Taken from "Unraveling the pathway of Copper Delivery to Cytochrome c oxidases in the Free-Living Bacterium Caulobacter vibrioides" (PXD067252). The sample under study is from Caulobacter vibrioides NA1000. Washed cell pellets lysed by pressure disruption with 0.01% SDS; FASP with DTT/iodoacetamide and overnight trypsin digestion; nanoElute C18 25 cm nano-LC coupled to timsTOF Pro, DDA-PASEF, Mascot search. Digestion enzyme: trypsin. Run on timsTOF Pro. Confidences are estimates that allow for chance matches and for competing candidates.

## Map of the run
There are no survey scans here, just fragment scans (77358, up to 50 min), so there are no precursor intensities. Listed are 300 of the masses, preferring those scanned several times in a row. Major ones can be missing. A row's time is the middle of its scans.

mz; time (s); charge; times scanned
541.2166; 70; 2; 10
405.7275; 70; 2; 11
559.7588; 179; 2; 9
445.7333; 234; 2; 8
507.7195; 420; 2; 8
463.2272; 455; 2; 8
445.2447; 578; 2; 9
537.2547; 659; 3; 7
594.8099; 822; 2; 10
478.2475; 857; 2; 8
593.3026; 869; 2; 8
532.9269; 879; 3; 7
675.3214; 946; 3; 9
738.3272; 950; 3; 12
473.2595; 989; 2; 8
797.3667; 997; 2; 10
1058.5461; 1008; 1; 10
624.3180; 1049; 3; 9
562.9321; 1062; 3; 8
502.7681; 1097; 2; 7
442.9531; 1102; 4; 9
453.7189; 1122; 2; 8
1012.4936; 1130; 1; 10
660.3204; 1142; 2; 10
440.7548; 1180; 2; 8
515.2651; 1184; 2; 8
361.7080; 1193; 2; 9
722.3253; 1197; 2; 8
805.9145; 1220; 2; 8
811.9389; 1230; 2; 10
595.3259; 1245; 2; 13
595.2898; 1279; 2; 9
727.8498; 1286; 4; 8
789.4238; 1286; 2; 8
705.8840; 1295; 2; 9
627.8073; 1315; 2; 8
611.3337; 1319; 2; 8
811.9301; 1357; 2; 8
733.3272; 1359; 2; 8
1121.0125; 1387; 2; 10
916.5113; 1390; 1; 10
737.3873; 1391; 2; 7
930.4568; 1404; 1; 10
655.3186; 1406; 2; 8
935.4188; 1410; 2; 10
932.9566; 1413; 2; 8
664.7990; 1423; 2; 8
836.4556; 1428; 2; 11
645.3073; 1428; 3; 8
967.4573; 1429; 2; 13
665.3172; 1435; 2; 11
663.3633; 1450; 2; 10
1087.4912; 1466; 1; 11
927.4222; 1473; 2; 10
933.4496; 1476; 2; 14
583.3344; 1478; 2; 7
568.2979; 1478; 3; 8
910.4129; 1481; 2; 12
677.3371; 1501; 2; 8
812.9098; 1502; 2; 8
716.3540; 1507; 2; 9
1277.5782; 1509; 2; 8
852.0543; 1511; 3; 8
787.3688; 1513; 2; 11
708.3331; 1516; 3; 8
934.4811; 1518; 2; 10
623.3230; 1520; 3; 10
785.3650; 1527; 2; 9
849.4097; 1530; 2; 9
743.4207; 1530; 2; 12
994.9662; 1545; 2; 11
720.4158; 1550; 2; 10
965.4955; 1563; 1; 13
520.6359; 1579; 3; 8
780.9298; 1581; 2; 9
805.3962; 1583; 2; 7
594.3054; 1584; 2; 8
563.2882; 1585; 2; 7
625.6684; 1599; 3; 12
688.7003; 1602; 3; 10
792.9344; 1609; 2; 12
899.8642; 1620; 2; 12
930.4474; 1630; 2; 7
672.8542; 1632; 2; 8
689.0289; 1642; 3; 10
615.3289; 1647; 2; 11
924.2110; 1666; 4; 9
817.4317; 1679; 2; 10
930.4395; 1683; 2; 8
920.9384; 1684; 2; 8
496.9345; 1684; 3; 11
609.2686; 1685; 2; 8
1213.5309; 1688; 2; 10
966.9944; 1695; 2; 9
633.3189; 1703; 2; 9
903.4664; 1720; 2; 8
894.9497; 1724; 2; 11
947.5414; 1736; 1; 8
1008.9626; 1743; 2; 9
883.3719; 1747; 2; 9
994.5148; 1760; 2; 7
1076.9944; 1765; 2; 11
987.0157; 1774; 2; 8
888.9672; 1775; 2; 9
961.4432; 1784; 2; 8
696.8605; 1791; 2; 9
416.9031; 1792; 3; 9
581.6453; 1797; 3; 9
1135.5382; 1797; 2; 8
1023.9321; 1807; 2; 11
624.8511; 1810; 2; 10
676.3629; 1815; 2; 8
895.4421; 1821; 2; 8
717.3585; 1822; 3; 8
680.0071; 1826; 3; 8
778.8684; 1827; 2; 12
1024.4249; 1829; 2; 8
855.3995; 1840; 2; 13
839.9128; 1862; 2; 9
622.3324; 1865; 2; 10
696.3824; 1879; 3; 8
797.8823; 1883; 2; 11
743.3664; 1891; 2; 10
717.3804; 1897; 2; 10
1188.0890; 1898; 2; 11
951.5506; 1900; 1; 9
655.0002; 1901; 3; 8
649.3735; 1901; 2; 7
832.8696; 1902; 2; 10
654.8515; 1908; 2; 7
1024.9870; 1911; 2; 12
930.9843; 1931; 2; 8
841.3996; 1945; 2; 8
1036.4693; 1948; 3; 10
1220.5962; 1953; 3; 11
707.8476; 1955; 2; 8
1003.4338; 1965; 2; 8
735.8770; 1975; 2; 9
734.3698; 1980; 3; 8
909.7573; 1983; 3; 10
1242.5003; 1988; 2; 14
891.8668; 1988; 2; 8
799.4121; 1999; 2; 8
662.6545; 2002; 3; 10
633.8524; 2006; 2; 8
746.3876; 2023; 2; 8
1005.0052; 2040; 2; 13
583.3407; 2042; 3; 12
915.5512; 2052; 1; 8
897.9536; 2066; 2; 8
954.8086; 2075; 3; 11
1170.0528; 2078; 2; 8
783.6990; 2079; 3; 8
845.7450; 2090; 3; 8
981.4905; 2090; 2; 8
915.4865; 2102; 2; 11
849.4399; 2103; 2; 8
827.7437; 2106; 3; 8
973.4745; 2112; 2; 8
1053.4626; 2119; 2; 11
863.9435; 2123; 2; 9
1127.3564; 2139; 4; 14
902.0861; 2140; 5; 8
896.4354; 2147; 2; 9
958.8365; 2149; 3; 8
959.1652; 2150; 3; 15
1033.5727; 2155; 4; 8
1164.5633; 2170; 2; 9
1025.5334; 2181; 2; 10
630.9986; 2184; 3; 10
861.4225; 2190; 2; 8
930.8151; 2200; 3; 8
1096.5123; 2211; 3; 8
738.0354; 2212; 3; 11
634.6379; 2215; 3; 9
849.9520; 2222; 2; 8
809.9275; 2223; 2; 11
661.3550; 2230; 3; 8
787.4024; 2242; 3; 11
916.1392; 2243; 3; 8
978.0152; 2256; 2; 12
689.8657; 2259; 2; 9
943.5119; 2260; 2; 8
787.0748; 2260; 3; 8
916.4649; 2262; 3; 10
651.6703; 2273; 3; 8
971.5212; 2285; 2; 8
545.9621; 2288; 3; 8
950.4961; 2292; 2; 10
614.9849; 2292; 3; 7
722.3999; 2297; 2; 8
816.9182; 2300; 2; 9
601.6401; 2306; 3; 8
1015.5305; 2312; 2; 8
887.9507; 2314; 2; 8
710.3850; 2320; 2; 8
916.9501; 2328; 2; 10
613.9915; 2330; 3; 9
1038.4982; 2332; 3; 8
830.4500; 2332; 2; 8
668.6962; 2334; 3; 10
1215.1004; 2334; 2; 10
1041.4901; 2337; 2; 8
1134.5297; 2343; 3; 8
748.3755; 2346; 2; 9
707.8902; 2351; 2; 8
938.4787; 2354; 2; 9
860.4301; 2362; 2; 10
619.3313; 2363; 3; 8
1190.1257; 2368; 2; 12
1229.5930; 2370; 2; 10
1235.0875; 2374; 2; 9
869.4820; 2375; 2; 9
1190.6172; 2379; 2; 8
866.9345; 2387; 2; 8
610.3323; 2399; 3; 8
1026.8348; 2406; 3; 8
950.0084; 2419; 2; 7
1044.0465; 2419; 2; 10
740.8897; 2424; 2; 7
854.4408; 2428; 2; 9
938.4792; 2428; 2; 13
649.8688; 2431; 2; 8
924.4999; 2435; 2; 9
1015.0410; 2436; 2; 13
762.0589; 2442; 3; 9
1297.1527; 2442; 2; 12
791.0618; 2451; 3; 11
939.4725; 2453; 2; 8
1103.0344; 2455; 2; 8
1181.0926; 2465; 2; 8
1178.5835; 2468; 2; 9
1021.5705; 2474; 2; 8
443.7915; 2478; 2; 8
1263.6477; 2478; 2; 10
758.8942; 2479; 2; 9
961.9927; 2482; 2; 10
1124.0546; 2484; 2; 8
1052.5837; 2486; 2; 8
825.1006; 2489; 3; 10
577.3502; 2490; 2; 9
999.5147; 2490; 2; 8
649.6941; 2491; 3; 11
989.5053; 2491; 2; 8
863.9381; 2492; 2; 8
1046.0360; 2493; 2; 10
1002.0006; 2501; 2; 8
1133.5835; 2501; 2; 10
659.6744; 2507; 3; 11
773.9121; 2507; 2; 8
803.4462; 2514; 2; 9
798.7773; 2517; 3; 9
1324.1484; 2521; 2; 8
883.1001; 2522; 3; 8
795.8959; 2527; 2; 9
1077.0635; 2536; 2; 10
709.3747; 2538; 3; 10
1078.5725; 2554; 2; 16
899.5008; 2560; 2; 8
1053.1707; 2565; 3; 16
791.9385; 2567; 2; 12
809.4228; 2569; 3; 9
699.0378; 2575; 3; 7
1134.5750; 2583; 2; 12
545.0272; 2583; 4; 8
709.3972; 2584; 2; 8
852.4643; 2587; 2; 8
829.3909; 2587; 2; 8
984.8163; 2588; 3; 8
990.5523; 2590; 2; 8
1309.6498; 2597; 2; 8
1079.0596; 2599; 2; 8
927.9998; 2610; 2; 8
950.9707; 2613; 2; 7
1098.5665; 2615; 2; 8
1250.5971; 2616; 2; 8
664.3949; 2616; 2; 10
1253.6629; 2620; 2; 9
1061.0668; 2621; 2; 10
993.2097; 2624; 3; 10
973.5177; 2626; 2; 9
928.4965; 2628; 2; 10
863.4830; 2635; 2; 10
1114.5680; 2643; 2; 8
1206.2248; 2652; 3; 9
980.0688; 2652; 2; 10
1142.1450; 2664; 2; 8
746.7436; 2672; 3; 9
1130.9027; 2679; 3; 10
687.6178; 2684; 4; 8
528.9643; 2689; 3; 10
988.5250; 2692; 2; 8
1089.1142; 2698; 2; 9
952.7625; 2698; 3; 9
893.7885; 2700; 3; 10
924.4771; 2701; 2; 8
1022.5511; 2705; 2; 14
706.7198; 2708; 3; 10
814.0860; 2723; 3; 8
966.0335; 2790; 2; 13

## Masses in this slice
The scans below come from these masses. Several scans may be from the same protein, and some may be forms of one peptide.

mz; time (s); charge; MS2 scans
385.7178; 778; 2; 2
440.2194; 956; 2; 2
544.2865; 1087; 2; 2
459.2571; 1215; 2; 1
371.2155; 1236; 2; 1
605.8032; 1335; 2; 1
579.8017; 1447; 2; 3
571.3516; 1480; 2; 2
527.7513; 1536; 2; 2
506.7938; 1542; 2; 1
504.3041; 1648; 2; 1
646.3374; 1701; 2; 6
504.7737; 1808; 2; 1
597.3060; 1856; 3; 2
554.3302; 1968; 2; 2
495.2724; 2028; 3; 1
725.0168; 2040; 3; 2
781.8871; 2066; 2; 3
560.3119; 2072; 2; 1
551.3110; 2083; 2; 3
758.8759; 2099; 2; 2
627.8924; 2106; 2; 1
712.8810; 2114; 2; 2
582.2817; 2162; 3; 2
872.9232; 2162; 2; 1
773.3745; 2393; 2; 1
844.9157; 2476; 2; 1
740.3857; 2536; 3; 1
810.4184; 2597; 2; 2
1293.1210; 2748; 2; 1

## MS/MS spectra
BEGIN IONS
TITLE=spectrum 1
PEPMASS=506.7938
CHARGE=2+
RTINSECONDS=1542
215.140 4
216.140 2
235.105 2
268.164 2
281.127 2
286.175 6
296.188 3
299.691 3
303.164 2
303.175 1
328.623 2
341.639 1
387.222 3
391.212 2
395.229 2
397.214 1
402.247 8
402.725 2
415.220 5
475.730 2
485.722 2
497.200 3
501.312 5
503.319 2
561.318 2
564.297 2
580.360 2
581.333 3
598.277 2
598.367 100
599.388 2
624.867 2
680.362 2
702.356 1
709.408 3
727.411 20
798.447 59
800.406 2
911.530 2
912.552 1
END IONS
First choice: TLAEPVVAGR
Match probability: 0.99
Competing matches: none in contention
Protein: Molybdopterin molybdenumtransferase (CCNA_03315, A0A0H3CCZ0)
Identified fragments:
215.140	b2
268.164	b3-H2O
286.175	b3
299.691	y6^2
303.175	y3
387.222	a4
391.212	y8-NH3^2
397.214	b4-H2O
402.247	y4
415.220	b4
501.312	y5
581.333	y6-NH3
598.367	y6
709.408	y7-H2O
727.411	y7
798.447	y8
911.530	y9

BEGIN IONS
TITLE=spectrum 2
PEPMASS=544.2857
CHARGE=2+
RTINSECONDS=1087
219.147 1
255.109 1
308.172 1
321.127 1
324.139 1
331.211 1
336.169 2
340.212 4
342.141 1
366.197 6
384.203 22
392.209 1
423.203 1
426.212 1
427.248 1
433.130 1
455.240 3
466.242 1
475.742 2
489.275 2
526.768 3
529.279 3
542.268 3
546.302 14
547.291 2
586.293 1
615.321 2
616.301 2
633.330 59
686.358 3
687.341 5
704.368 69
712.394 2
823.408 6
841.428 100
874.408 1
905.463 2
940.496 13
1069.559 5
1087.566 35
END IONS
First choice: FVHASGLSNR
Match probability: 0.99
Competing matches: none in contention
Protein: Ribosomal protein L11 methyltransferase (prmA, Q9A838)
Identified fragments:
219.147	a2
308.172	internal VHA
384.203	b3
427.248	a4
455.240	b4
489.275	y4
542.268	b5
546.302	y5
615.321	y6-H2O
616.301	y6-NH3
633.330	y6
686.358	y7-H2O
687.341	y7-NH3
704.368	y7
823.408	y8-H2O
841.428	y8
940.496	y9
1087.566	prec

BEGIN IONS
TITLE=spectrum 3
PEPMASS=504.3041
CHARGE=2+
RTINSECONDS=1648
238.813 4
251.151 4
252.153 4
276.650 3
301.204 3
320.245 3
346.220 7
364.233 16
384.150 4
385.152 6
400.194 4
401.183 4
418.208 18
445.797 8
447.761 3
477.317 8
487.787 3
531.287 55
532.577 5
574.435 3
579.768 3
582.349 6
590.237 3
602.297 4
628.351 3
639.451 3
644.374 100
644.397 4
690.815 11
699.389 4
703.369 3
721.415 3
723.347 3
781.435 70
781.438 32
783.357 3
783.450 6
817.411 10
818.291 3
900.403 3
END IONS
First choice: ILHLIQDR
Match probability: 0.99
Competing matches: none in contention
Protein: PurR-family transcriptional regulator (CCNA_00609, A0A0H3C549)
Identified fragments:
251.151	internal LH
346.220	b3-H2O
364.233	b3
400.194	y3-H2O
401.183	y3-NH3
418.208	y3
447.761	y7^2
477.317	b4
531.287	y4
644.374	y5
781.435	y6

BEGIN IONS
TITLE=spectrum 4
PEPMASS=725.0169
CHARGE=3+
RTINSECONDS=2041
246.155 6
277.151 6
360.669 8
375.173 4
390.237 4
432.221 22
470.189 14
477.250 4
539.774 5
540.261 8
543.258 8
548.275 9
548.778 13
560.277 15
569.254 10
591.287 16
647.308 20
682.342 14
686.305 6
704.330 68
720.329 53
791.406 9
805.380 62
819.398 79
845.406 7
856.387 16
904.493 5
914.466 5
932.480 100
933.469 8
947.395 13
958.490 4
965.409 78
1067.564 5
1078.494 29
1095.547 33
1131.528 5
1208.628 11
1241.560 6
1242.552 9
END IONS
First choice: HLPENEVLYLC(+57.02)TGSQGEAR
Match probability: 0.99
Competing matches: none in contention
Protein: Metal-dependent hydrolase (CCNA_02012, A0A0H3C8R5)
Identified fragments:
246.155	y2
360.669	b6^2
390.237	internal LYL
432.221	y4
470.189	internal PENE
477.250	b4
543.258	y5-NH3
548.275	b9^2
560.277	y5
569.254	internal PENEV
591.287	b5
647.308	y6
682.342	internal PENEVL
704.330	y7
720.329	b6
791.406	a7
805.380	y8
819.398	b7
904.493	a8
914.466	b8-H2O
932.480	b8
947.395	y9-H2O
965.409	y9
1078.494	y10
1095.547	b9
1208.628	b10
1241.560	y11
1242.552	y11 M+1

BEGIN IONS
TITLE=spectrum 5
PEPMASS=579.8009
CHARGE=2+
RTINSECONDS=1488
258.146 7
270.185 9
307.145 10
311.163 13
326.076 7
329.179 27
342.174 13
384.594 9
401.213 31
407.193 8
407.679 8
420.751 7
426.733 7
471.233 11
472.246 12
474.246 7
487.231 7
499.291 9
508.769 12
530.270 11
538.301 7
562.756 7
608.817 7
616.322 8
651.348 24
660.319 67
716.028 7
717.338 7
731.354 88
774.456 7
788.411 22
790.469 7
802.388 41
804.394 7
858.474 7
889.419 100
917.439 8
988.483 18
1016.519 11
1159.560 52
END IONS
First choice: VAVSAAGMAPER
Match probability: 0.99
Competing matches: none in contention
Protein: Nitrogen assimilation regulatory protein ntrX (ntrX, A0A0H3C963)
Identified fragments:
258.146	internal AVS
270.185	b3
401.213	y3
472.246	y4
499.291	b6
530.270	y11^2
538.301	b7-H2O
660.319	y6
731.354	y7
802.388	y8
889.419	y9
988.483	y10

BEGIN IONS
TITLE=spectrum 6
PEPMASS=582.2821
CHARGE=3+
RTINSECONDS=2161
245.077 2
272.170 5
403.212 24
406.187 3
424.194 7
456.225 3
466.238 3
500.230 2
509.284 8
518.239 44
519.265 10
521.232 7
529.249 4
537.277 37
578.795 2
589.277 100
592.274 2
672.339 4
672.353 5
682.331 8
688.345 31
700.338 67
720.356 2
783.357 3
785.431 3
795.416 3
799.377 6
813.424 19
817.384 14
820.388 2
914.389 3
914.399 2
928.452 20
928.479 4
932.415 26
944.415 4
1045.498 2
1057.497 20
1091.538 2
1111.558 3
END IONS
First choice: AHGGTLYLDEVADMPR
Match probability: 0.99
Competing matches: none in contention
Protein: Nitrogen assimilation regulatory protein ntrX (ntrX, A0A0H3C963)
Identified fragments:
245.077	internal DE
272.170	y2
403.212	y3
406.187	b5-H2O
424.194	b5
500.230	y4-H2O
509.284	a6
518.239	y4
519.265	b6-H2O
529.249	b10^2
537.277	b6
589.277	y5
682.331	b7-H2O
688.345	y6
700.338	b7
785.431	a8
795.416	b8-H2O
799.377	y7-H2O
813.424	b8
817.384	y7
914.399	y8-H2O
928.452	b9
932.415	y8
1045.498	y9
1057.497	b10

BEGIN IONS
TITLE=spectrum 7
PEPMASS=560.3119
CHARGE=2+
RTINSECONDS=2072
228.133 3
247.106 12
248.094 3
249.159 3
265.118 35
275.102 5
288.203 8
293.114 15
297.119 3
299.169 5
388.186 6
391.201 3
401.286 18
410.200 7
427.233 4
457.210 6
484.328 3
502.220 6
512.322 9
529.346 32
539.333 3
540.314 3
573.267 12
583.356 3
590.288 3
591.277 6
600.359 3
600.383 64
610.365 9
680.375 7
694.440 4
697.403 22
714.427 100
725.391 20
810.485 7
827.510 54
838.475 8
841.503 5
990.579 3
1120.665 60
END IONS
First choice: EYLNAQILR
Match probability: 0.99
Competing matches: none in contention
Protein: Nitrogen assimilation regulatory protein ntrX (ntrX, A0A0H3C963)
Identified fragments:
228.133	internal LN
265.118	a2
275.102	b2-H2O
288.203	y2
293.114	b2
299.169	internal LNA
388.186	b3-H2O
401.286	y3
427.233	internal LNAQ
512.322	y4-NH3
529.346	y4
573.267	b5-H2O
583.356	y5-NH3
591.277	b5
600.383	y5
697.403	y6-NH3
714.427	y6
810.485	y7-NH3
827.510	y7
990.579	y8

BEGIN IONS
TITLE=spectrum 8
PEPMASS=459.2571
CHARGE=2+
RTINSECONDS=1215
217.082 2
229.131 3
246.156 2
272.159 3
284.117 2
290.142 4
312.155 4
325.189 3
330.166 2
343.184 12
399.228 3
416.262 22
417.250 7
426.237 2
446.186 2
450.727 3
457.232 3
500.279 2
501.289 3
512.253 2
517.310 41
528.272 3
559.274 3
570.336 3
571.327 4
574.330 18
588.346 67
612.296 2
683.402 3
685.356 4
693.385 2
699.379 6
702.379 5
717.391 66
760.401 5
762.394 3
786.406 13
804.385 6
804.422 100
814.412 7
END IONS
First choice: ISEATGLAR
Match probability: 0.99
Competing matches: none in contention
Protein: Nitrogen assimilation regulatory protein ntrX (ntrX, A0A0H3C963)
Identified fragments:
217.082	internal SE
229.131	y2-NH3
246.156	y2
272.159	internal TGL
312.155	b3-H2O
330.166	b3
416.262	y4
500.279	y5-NH3
517.310	y5
559.274	b6
570.336	y6-H2O
588.346	y6
699.379	y7-H2O
717.391	y7
786.406	y8-H2O
804.422	y8

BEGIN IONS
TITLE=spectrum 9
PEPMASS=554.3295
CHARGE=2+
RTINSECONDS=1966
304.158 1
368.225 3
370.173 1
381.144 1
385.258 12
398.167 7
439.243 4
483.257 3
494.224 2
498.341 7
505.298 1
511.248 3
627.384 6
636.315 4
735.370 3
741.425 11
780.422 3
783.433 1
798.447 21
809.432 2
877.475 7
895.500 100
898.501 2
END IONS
First choice: VIPGNEIPIR
Match probability: 0.99
Competing matches: none in contention
Protein: Metal-dependent hydrolase (CCNA_02012, A0A0H3C8R5)
Identified fragments:
385.258	y3
398.167	internal PGNE
498.341	y4
511.248	internal PGNEI
627.384	y5
741.425	y6
798.447	y7
895.500	y8

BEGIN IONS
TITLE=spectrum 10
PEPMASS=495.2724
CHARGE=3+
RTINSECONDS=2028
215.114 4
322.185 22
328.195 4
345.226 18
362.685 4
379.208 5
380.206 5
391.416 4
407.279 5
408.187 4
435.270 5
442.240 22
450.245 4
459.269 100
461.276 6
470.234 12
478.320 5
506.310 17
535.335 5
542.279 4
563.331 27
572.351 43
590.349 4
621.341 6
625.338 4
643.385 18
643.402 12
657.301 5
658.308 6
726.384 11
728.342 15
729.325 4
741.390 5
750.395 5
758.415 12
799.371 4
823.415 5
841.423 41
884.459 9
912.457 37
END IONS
First choice: IAHLAGYDAINIGR
Match probability: 0.99
Competing matches: none in contention
Protein: PurR-family transcriptional regulator (CCNA_00609, A0A0H3C549)
Identified fragments:
215.114	y2-NH3
322.185	b3
328.195	y3-NH3
345.226	y3
379.208	internal HLAG
407.279	a4
435.270	b4
442.240	y4-NH3
459.269	y4
506.310	b5
535.335	a6
563.331	b6
572.351	y5
643.385	y6
726.384	b7
741.390	y7-NH3
758.415	y7
823.415	b8-H2O
841.423	b8
884.459	a9
912.457	b9

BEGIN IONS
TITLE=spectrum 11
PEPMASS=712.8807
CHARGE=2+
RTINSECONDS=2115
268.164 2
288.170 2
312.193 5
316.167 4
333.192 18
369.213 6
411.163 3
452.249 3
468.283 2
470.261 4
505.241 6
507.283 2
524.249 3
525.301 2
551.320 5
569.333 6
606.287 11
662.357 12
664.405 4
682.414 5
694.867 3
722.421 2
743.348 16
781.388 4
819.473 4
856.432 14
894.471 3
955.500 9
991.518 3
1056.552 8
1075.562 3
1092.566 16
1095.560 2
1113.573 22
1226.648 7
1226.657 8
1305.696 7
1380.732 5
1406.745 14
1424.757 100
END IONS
First choice: TPLGTVLHTGDWK
Match probability: 0.99
Competing matches: none in contention
Protein: Metal-dependent hydrolase (CCNA_02012, A0A0H3C8R5)
Identified fragments:
268.164	internal PLG
312.193	b3
316.167	y2-NH3
333.192	y2
369.213	b4
411.163	internal HTGD
452.249	b5-H2O
468.283	internal PLGTV
470.261	b5
505.241	y4
551.320	b6-H2O
569.333	b6
606.287	y5
662.357	y12^2
664.405	b7-H2O
682.414	b7
743.348	y6
819.473	b8
856.432	y7
955.500	y8
1056.552	y9
1092.566	b11
1095.560	y10-H2O
1113.573	y10
1226.657	y11
1305.696	y12-H2O
1424.757	prec

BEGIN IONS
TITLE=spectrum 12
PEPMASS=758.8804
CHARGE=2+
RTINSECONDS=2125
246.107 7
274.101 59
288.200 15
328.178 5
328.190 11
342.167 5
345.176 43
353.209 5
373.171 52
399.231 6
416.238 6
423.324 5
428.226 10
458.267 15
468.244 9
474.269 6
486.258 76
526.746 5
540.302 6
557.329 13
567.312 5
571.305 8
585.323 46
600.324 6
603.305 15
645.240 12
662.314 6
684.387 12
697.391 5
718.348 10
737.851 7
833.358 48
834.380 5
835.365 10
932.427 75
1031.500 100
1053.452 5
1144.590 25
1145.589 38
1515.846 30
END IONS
First choice: SADVLVVDDEADIR
Match probability: 0.99
Competing matches: none in contention
Protein: Nitrogen assimilation regulatory protein ntrX (ntrX, A0A0H3C963)
Identified fragments:
246.107	a3
274.101	b3
288.200	y2
345.176	a4
373.171	b4
468.244	b5-H2O
474.269	y4
486.258	b5
557.329	a6
567.312	b6-H2O
585.323	b6
603.305	y5
684.387	b7
718.348	y6
833.358	y7
932.427	y8
1031.500	y9
1144.590	y10

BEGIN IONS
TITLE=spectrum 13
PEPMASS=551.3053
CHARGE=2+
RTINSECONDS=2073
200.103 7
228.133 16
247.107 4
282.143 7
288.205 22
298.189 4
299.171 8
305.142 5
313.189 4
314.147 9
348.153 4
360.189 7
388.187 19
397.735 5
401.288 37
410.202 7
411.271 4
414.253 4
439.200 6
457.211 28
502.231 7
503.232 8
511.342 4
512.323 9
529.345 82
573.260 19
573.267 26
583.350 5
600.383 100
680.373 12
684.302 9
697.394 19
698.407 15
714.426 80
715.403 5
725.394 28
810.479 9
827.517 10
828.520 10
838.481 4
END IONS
Relative to scan 7, the neutral mass is about 18.01 Da lighter. Recurring here: scan 7's y2, y3, y4, y5, y6 and y7. Moved by the same mass: scan 7's b5 to 573.267.
First choice: (-18.01)-EYLNAQILR
Match probability: 0.75
Competing matches: something unlisted (0.25)
Protein: Nitrogen assimilation regulatory protein ntrX (ntrX, A0A0H3C963), if the peptide is right
Identified fragments:
200.103	internal AQ
228.133	internal LN
247.107	a2
288.205	y2
299.171	internal LNA
313.189	internal AQI
314.147	internal NAQ
360.189	a3
388.187	b3
401.288	y3
414.253	y7^2
502.231	b4
512.323	y4-NH3
529.345	y4
573.267	b5
583.350	y5-NH3
600.383	y5
684.302	b6-NH3
697.394	y6-NH3
714.426	y6
810.479	y7-NH3
827.517	y7
828.520	y7 M+1

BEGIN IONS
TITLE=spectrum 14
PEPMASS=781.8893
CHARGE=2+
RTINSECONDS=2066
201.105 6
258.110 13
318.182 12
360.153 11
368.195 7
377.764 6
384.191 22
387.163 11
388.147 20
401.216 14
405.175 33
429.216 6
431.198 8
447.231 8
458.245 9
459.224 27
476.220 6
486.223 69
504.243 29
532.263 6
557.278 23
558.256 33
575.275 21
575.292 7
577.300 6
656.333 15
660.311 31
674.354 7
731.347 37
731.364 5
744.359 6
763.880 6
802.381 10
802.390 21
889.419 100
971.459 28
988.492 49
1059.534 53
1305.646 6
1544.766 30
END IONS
Compared with scan 5, the neutral mass is about 404.18 Da heavier. Shared peaks include that scan's y3, y6, y7, y8, y9 and y10. Shifted by that mass: that scan's b3 to 674.354 (b6 here).
First choice: QEFVAVSAAGMAPER
Match probability: 0.99
Competing matches: none in contention
Protein: Nitrogen assimilation regulatory protein ntrX (ntrX, A0A0H3C963)
Identified fragments:
258.110	b2
318.182	internal FVA
384.191	y3-NH3
387.163	b3-H2O
388.147	b3-NH3
401.216	y3
405.175	b3
504.243	b4
557.278	b5-H2O
558.256	b5-NH3
575.275	b5
656.333	b6-H2O
660.311	y6
674.354	b6
731.347	y7
744.359	b7-NH3
802.390	y8
889.419	y9
971.459	y10-NH3
988.492	y10
1059.534	y11
1305.646	y13

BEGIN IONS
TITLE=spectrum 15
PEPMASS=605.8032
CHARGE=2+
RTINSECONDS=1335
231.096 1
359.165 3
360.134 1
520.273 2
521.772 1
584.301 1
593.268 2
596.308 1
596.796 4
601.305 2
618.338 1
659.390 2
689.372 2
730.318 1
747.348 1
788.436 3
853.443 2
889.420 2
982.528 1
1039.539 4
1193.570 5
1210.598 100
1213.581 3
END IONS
First choice: RSDYAPGAAFR
Match probability: 0.90
Competing matches: none in contention
Protein: Molybdopterin molybdenumtransferase (CCNA_03315, A0A0H3CCZ0)
Identified fragments:
359.165	b3
593.268	b5
596.796	prec-H2O^2
601.305	y6-NH3
618.338	y6
689.372	y7
730.318	b7-NH3
747.348	b7
889.420	b9
1210.598	prec

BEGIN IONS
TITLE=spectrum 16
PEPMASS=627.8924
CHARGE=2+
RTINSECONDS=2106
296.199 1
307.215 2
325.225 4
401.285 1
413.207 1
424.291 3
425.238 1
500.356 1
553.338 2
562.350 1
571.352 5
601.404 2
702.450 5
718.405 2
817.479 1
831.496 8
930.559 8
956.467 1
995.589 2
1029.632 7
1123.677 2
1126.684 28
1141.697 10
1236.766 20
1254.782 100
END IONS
First choice: KPVVETTVLRI
Match probability: 0.50
Competing matches: KPVVETTVLRL (0.50)
Protein: Metal-dependent hydrolase (CCNA_02012, A0A0H3C8R5)
Identified fragments (best match):
296.199	internal PVV
307.215	b3-H2O
325.225	b3
401.285	y3
424.291	b4
425.238	internal PVVE
500.356	y4
553.338	b5
562.350	b10^2
601.404	y5
702.450	y6
831.496	y7
930.559	y8
1029.632	y9
1123.677	b10
1126.684	y10
1254.782	prec

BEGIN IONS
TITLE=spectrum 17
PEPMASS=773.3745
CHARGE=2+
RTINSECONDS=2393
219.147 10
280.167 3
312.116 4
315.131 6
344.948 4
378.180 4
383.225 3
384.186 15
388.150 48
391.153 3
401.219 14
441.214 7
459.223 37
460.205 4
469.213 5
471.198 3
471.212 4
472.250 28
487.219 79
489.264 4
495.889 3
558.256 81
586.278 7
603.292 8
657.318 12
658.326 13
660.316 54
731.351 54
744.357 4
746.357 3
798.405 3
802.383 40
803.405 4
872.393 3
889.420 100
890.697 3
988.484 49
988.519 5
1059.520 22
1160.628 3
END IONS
Compared with scan 14, this peptide measures about 17.03 Da lighter. Shared peaks include that scan's y3, y6, y7, y8, y9, y10 and y11. Shifted by that mass: that scan's b3 to 388.150, b4 to 487.219, b5 to 558.256, b6 to 657.318.
First choice: (-17.03)-QEFVAVSAAGMAPER
Match probability: 0.99
Competing matches: none in contention
Protein: Nitrogen assimilation regulatory protein ntrX (ntrX, A0A0H3C963)
Identified fragments:
384.186	y3-NH3
388.150	b3
401.219	y3
459.223	a4
469.213	b4-H2O
472.250	y4
487.219	b4
558.256	b5
603.292	y5
657.318	b6
660.316	y6
731.351	y7
744.357	b7
802.383	y8
872.393	y9-NH3
889.420	y9
988.484	y10
1059.520	y11

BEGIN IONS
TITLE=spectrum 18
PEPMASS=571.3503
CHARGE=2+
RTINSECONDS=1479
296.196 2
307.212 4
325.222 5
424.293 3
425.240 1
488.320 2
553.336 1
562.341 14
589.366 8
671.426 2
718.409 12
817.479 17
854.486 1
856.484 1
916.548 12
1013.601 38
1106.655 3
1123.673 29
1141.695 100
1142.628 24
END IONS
First choice: KPVVETTVLR
Match probability: 0.99
Competing matches: none in contention
Protein: Metal-dependent hydrolase (CCNA_02012, A0A0H3C8R5)
Identified fragments:
296.196	internal PVV
307.212	b3-H2O
325.222	b3
424.293	b4
425.240	internal PVVE
488.320	y4
553.336	b5
562.341	prec-H2O^2
589.366	y5
718.409	y6
817.479	y7
916.548	y8
1013.601	y9
1141.695	prec

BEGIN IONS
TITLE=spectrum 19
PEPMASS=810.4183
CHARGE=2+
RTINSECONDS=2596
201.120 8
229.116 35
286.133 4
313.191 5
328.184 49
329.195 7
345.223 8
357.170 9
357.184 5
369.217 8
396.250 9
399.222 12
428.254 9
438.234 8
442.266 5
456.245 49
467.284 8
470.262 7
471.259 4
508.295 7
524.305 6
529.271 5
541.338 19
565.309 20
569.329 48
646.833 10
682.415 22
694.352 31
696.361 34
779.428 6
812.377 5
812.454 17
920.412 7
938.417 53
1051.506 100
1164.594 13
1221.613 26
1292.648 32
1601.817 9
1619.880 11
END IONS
First choice: DLVAGILEDEGYAVR
Match probability: 0.99
Competing matches: none in contention
Protein: Nitrogen assimilation regulatory protein ntrX (ntrX, A0A0H3C963)
Identified fragments:
201.120	a2
229.116	b2
328.184	b3
345.223	y3
399.222	b4
428.254	a5
438.234	b5-H2O
456.245	b5
508.295	y4
541.338	a6
565.309	y5
569.329	b6
646.833	y12^2
682.415	b7
694.352	y6
696.361	y13^2
920.412	y8-H2O
938.417	y8
1051.506	y9
1164.594	y10
1221.613	y11
1292.648	y12

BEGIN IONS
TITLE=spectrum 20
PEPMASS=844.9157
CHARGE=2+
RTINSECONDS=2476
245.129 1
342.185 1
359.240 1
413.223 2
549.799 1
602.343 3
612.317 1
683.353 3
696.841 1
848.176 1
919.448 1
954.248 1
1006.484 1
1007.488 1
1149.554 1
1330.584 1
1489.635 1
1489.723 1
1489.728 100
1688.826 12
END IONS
First choice: AQPPFAASAMDGWAIR
Match probability: 0.90
Competing matches: none in contention
Protein: Molybdopterin molybdenumtransferase (CCNA_03315, A0A0H3CCZ0)
Identified fragments:
245.129	internal PF
342.185	internal PPF
359.240	y3
413.223	internal PPFA
602.343	y5
612.317	b6
683.353	b7
696.841	y13^2
919.448	y8
1006.484	y9
1007.488	y9 M+1
1330.584	b13
1489.728	y14
1688.826	prec

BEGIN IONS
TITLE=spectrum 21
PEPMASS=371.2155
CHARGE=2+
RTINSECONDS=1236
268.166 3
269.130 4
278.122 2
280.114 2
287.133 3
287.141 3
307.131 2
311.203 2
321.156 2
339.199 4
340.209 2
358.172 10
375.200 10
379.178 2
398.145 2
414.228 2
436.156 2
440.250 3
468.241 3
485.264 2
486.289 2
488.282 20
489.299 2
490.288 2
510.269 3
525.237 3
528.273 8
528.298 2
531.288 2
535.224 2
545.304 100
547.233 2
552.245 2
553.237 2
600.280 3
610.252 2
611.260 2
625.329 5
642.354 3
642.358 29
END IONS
First choice: VPGLAER
Match probability: 0.98
Competing matches: none in contention
Protein: Nitrogen assimilation regulatory protein ntrX (ntrX, A0A0H3C963)
Identified fragments:
268.166	internal PGL
287.133	y2-NH3
358.172	y3-NH3
375.200	y3
468.241	internal PGLAE
488.282	y4
528.273	y5-NH3
545.304	y5
625.329	y6-NH3
642.358	y6

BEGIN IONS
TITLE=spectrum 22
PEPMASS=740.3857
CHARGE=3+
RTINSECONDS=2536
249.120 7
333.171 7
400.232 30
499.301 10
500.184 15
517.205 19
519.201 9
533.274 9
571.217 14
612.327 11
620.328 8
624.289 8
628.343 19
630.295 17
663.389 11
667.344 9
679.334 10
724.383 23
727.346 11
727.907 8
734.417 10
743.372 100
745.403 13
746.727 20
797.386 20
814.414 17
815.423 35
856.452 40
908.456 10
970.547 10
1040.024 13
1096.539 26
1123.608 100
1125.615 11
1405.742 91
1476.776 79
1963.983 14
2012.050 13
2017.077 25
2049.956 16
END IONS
First choice: NGDMVLLAPGQPGIIDEVPAGR
Match probability: 0.90
Competing matches: none in contention
Protein: Metal-dependent hydrolase (CCNA_02012, A0A0H3C8R5)
Identified fragments:
400.232	y4
499.301	y5
500.184	b5-NH3
517.205	b5
628.343	y6
630.295	b6
743.372	b7
797.386	b8-NH3
814.414	b8
856.452	y8
1096.539	b11
1123.608	y11
1405.742	y14
1476.776	b15

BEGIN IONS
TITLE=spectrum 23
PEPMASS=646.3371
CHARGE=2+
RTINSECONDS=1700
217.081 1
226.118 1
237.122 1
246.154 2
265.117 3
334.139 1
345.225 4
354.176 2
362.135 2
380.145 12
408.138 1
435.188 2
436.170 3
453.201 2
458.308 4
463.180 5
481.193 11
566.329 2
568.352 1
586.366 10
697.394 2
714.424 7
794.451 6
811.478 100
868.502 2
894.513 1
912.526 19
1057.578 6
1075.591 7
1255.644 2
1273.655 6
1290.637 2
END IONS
First choice: TDYTPQQIVAR
Match probability: 0.99
Competing matches: none in contention
Protein: Ribosomal protein L11 methyltransferase (prmA, Q9A838)
Identified fragments:
217.081	b2
226.118	internal PQ
237.122	internal YT-CO
246.154	y2
265.117	internal YT
345.225	y3
354.176	internal PQQ
362.135	b3-H2O
380.145	b3
453.201	a4
458.308	y4
463.180	b4-H2O
481.193	b4
566.329	internal PQQIV
586.366	y5
697.394	y6-NH3
714.424	y6
794.451	y7-NH3
811.478	y7
894.513	y8-H2O
912.526	y8
1057.578	y9-H2O
1075.591	y9

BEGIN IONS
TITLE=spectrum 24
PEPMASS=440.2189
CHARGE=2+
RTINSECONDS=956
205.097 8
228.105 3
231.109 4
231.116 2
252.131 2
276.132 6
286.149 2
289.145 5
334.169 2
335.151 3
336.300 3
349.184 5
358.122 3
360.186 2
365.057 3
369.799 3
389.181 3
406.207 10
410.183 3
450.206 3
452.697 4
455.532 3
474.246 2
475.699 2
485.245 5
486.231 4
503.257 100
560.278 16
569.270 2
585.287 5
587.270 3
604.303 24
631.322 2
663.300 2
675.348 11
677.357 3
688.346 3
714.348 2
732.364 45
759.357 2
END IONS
First choice: FGATPGSSR
Match probability: 0.99
Competing matches: none in contention
Protein: Acyl-CoA thioesterase II (CCNA_01877, A0A0H3C8E4)
Identified fragments:
205.097	b2
252.131	y5^2
276.132	b3
349.184	y3
389.181	y4-NH3
406.207	y4
485.245	y5-H2O
486.231	y5-NH3
503.257	y5
587.270	y6-NH3
604.303	y6
675.348	y7
714.348	y8-H2O
732.364	y8

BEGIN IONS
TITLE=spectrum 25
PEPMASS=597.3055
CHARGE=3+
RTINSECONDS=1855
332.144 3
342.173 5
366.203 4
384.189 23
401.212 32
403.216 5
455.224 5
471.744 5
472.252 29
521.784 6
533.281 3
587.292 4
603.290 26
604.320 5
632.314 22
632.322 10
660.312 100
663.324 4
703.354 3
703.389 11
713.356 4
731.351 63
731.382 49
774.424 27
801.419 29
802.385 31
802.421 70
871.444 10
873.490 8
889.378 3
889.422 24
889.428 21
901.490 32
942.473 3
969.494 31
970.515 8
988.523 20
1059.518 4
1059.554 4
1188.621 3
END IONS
Against scan 14, the neutral mass is about 227.13 Da heavier. The peaks in common include scan 14's y3, y6, y7, y8, y9 and y11. Shifted by that mass: that scan's b3 to 632.314 (b5 here), b4 to 731.382 (b6 here), b5 to 802.421 (b7 here), b6 to 901.490 (b8 here).
First choice: ARQEFVAVSAAGMAPER
Match probability: 0.99
Competing matches: none in contention
Protein: Nitrogen assimilation regulatory protein ntrX (ntrX, A0A0H3C963)
Identified fragments:
384.189	y3-NH3
401.212	y3
455.224	y4-NH3
472.252	y4
603.290	y5
604.320	a5
632.314	b5
660.312	y6
703.389	a6
731.351	y7
731.382	b6
774.424	a7
802.385	y8
802.421	b7
873.490	a8
889.422	y9
901.490	b8
970.515	b9-H2O
988.523	b9
1059.518	y11
1059.554	b10

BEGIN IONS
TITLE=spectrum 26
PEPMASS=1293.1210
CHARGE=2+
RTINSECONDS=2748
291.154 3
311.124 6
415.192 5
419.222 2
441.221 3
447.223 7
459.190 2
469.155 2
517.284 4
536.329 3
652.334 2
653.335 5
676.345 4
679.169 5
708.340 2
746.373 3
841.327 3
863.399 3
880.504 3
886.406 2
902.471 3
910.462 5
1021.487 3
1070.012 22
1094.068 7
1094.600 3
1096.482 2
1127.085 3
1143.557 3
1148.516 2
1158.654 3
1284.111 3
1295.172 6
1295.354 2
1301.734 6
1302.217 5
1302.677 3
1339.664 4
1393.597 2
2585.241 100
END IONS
First choice: IDAFPTTDEEDASLMALLGGYDLK
Match probability: 0.60
Competing matches: something unlisted (0.40)
Protein: Ribosomal protein L11 methyltransferase (prmA, Q9A838), if the peptide is right
Identified fragments:
447.223	b4
652.334	y6
746.373	b7
1021.487	y19^2
1070.012	y20^2
1143.557	y21^2
1284.111	prec-H2O^2
2585.241	prec

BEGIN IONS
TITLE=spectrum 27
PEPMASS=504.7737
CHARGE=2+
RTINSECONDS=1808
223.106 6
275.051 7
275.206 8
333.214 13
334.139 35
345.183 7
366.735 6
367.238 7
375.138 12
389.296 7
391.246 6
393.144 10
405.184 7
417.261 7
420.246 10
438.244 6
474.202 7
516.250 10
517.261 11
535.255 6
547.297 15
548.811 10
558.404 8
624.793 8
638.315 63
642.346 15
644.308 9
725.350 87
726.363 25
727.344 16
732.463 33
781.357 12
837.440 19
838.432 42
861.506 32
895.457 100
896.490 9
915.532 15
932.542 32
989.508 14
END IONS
First choice: LGLSSMSVSK
Match probability: 0.99
Competing matches: none in contention
Protein: PurR-family transcriptional regulator (CCNA_00609, A0A0H3C549)
Identified fragments:
333.214	y3
393.144	internal SSMS
405.184	internal SMSV
420.246	y4
638.315	y6
725.350	y7
838.432	y8
895.457	y9

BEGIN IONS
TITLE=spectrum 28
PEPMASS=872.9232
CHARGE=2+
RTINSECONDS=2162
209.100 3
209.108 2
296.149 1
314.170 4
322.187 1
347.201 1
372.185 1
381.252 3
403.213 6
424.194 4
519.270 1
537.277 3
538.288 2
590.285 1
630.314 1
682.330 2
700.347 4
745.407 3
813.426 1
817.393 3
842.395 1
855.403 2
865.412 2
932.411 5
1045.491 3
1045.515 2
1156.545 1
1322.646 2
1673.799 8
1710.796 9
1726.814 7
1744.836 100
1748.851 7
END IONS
Same neutral mass as scan 6, in a different charge state and at about the same time. The peaks in common include that scan's b5, b6, b7, b8, y3, y7, y8 and y9.
First choice: AHGGTLYLDEVADMPR
Match probability: 0.99
Competing matches: none in contention
Protein: Nitrogen assimilation regulatory protein ntrX (ntrX, A0A0H3C963)
Identified fragments:
209.100	b2
403.213	y3
424.194	b5
519.270	b6-H2O
537.277	b6
682.330	b7-H2O
700.347	b7
813.426	b8
817.393	y7
932.411	y8
1045.491	y9
1156.545	b11
1673.799	y15
1744.836	prec

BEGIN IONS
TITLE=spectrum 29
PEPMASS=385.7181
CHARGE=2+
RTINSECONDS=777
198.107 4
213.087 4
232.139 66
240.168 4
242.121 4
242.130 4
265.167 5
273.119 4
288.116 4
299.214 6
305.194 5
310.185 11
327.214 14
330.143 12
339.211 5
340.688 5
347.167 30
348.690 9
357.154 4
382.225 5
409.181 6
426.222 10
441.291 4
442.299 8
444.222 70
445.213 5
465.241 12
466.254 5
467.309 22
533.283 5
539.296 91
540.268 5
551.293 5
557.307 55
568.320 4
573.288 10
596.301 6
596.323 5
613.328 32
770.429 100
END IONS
First choice: GRLPDGR
Match probability: 0.99
Competing matches: none in contention
Protein: Molybdopterin molybdenumtransferase (CCNA_03315, A0A0H3CCZ0)
Identified fragments:
213.087	internal PD
232.139	y2
310.185	b3-NH3
327.214	b3
330.143	y3-NH3
347.167	y3
348.690	y6-NH3^2
444.222	y4
539.296	b5
557.307	y5
568.320	a6
596.323	b6
770.429	prec

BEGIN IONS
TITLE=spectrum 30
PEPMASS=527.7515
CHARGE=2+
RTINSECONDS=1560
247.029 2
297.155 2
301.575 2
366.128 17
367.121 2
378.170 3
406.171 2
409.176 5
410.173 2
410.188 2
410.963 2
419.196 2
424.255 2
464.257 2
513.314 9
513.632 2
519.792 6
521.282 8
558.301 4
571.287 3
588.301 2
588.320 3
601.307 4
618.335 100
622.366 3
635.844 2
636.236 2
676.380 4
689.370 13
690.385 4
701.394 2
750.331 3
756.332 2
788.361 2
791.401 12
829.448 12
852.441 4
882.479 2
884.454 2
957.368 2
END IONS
First choice: SDYAPGAAFR
Match probability: 0.99
Competing matches: none in contention
Protein: Molybdopterin molybdenumtransferase (CCNA_03315, A0A0H3CCZ0)
Identified fragments:
297.155	internal APGA
366.128	b3
464.257	y4
521.282	y5
601.307	y6-NH3
618.335	y6
689.370	y7
852.441	y8

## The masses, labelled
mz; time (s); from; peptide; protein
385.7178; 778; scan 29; GRLPDGR; Molybdopterin molybdenumtransferase (A0A0H3CCZ0)
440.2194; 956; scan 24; FGATPGSSR; Acyl-CoA thioesterase II (A0A0H3C8E4)
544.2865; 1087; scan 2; FVHASGLSNR; prmA
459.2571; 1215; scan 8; ISEATGLAR; ntrX
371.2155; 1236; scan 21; VPGLAER; ntrX
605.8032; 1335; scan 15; RSDYAPGAAFR; Molybdopterin molybdenumtransferase (A0A0H3CCZ0)
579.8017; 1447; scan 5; VAVSAAGMAPER; ntrX
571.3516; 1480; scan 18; KPVVETTVLR; Metal-dependent hydrolase (A0A0H3C8R5)
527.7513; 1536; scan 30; SDYAPGAAFR; Molybdopterin molybdenumtransferase (A0A0H3CCZ0)
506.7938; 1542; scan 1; TLAEPVVAGR; Molybdopterin molybdenumtransferase (A0A0H3CCZ0)
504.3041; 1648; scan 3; ILHLIQDR; PurR-family transcriptional regulator (A0A0H3C549)
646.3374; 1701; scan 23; TDYTPQQIVAR; prmA
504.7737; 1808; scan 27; LGLSSMSVSK; PurR-family transcriptional regulator (A0A0H3C549)
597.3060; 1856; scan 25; ARQEFVAVSAAGMAPER; ntrX
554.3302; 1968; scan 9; VIPGNEIPIR; Metal-dependent hydrolase (A0A0H3C8R5)
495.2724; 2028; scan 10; IAHLAGYDAINIGR; PurR-family transcriptional regulator (A0A0H3C549)
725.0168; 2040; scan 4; HLPENEVLYLC(+57.02)TGSQGEAR; Metal-dependent hydrolase (A0A0H3C8R5)
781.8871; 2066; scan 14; QEFVAVSAAGMAPER; ntrX
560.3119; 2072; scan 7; EYLNAQILR; ntrX
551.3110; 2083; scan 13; (-18.01)-EYLNAQILR (uncertain); ntrX, if the peptide is right
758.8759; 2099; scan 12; SADVLVVDDEADIR; ntrX
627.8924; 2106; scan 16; KPVVETTVLRI (I or L uncertain); Metal-dependent hydrolase (A0A0H3C8R5)
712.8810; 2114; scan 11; TPLGTVLHTGDWK; Metal-dependent hydrolase (A0A0H3C8R5)
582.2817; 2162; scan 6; AHGGTLYLDEVADMPR; ntrX
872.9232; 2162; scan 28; AHGGTLYLDEVADMPR; ntrX
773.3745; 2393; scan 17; (-17.03)-QEFVAVSAAGMAPER; ntrX
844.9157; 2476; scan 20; AQPPFAASAMDGWAIR; Molybdopterin molybdenumtransferase (A0A0H3CCZ0)
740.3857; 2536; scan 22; NGDMVLLAPGQPGIIDEVPAGR; Metal-dependent hydrolase (A0A0H3C8R5)
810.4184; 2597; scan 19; DLVAGILEDEGYAVR; ntrX
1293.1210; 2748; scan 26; IDAFPTTDEEDASLMALLGGYDLK (uncertain); prmA, if the peptide is right

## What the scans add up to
- Scans 1, 15, 20, 29 and 30: 5 peptides of Molybdopterin molybdenumtransferase (CCNA_03315, A0A0H3CCZ0). These scans cover residues 42-78 and 289-295 of its 408 residues.
- Scans 2 and 23: 2 peptides of Ribosomal protein L11 methyltransferase (prmA, Q9A838). These scans cover residues 2-12 and 201-210 of its 288 residues. Scan 26 may belong here too.
- Scans 3, 10 and 27: 3 peptides of PurR-family transcriptional regulator (CCNA_00609, A0A0H3C549). These scans cover residues 18-27, 191-204 and 315-322 of its 348 residues.
- Scans 4, 9, 11, 16, 18 and 22: 6 peptides of Metal-dependent hydrolase (CCNA_02012, A0A0H3C8R5). These scans cover residues 158-170, 291-309, 337-346, 421-442 and 549-559 of its 559 residues.
- Scans 5, 6, 7, 8, 12, 14, 17, 19, 21, 25 and 28: 9 peptides of Nitrogen assimilation regulatory protein ntrX (ntrX, A0A0H3C963). These scans cover residues 2-30, 190-206, 230-245, 307-313, 328-336 and 417-425 of its 462 residues. Scan 13 may belong here too.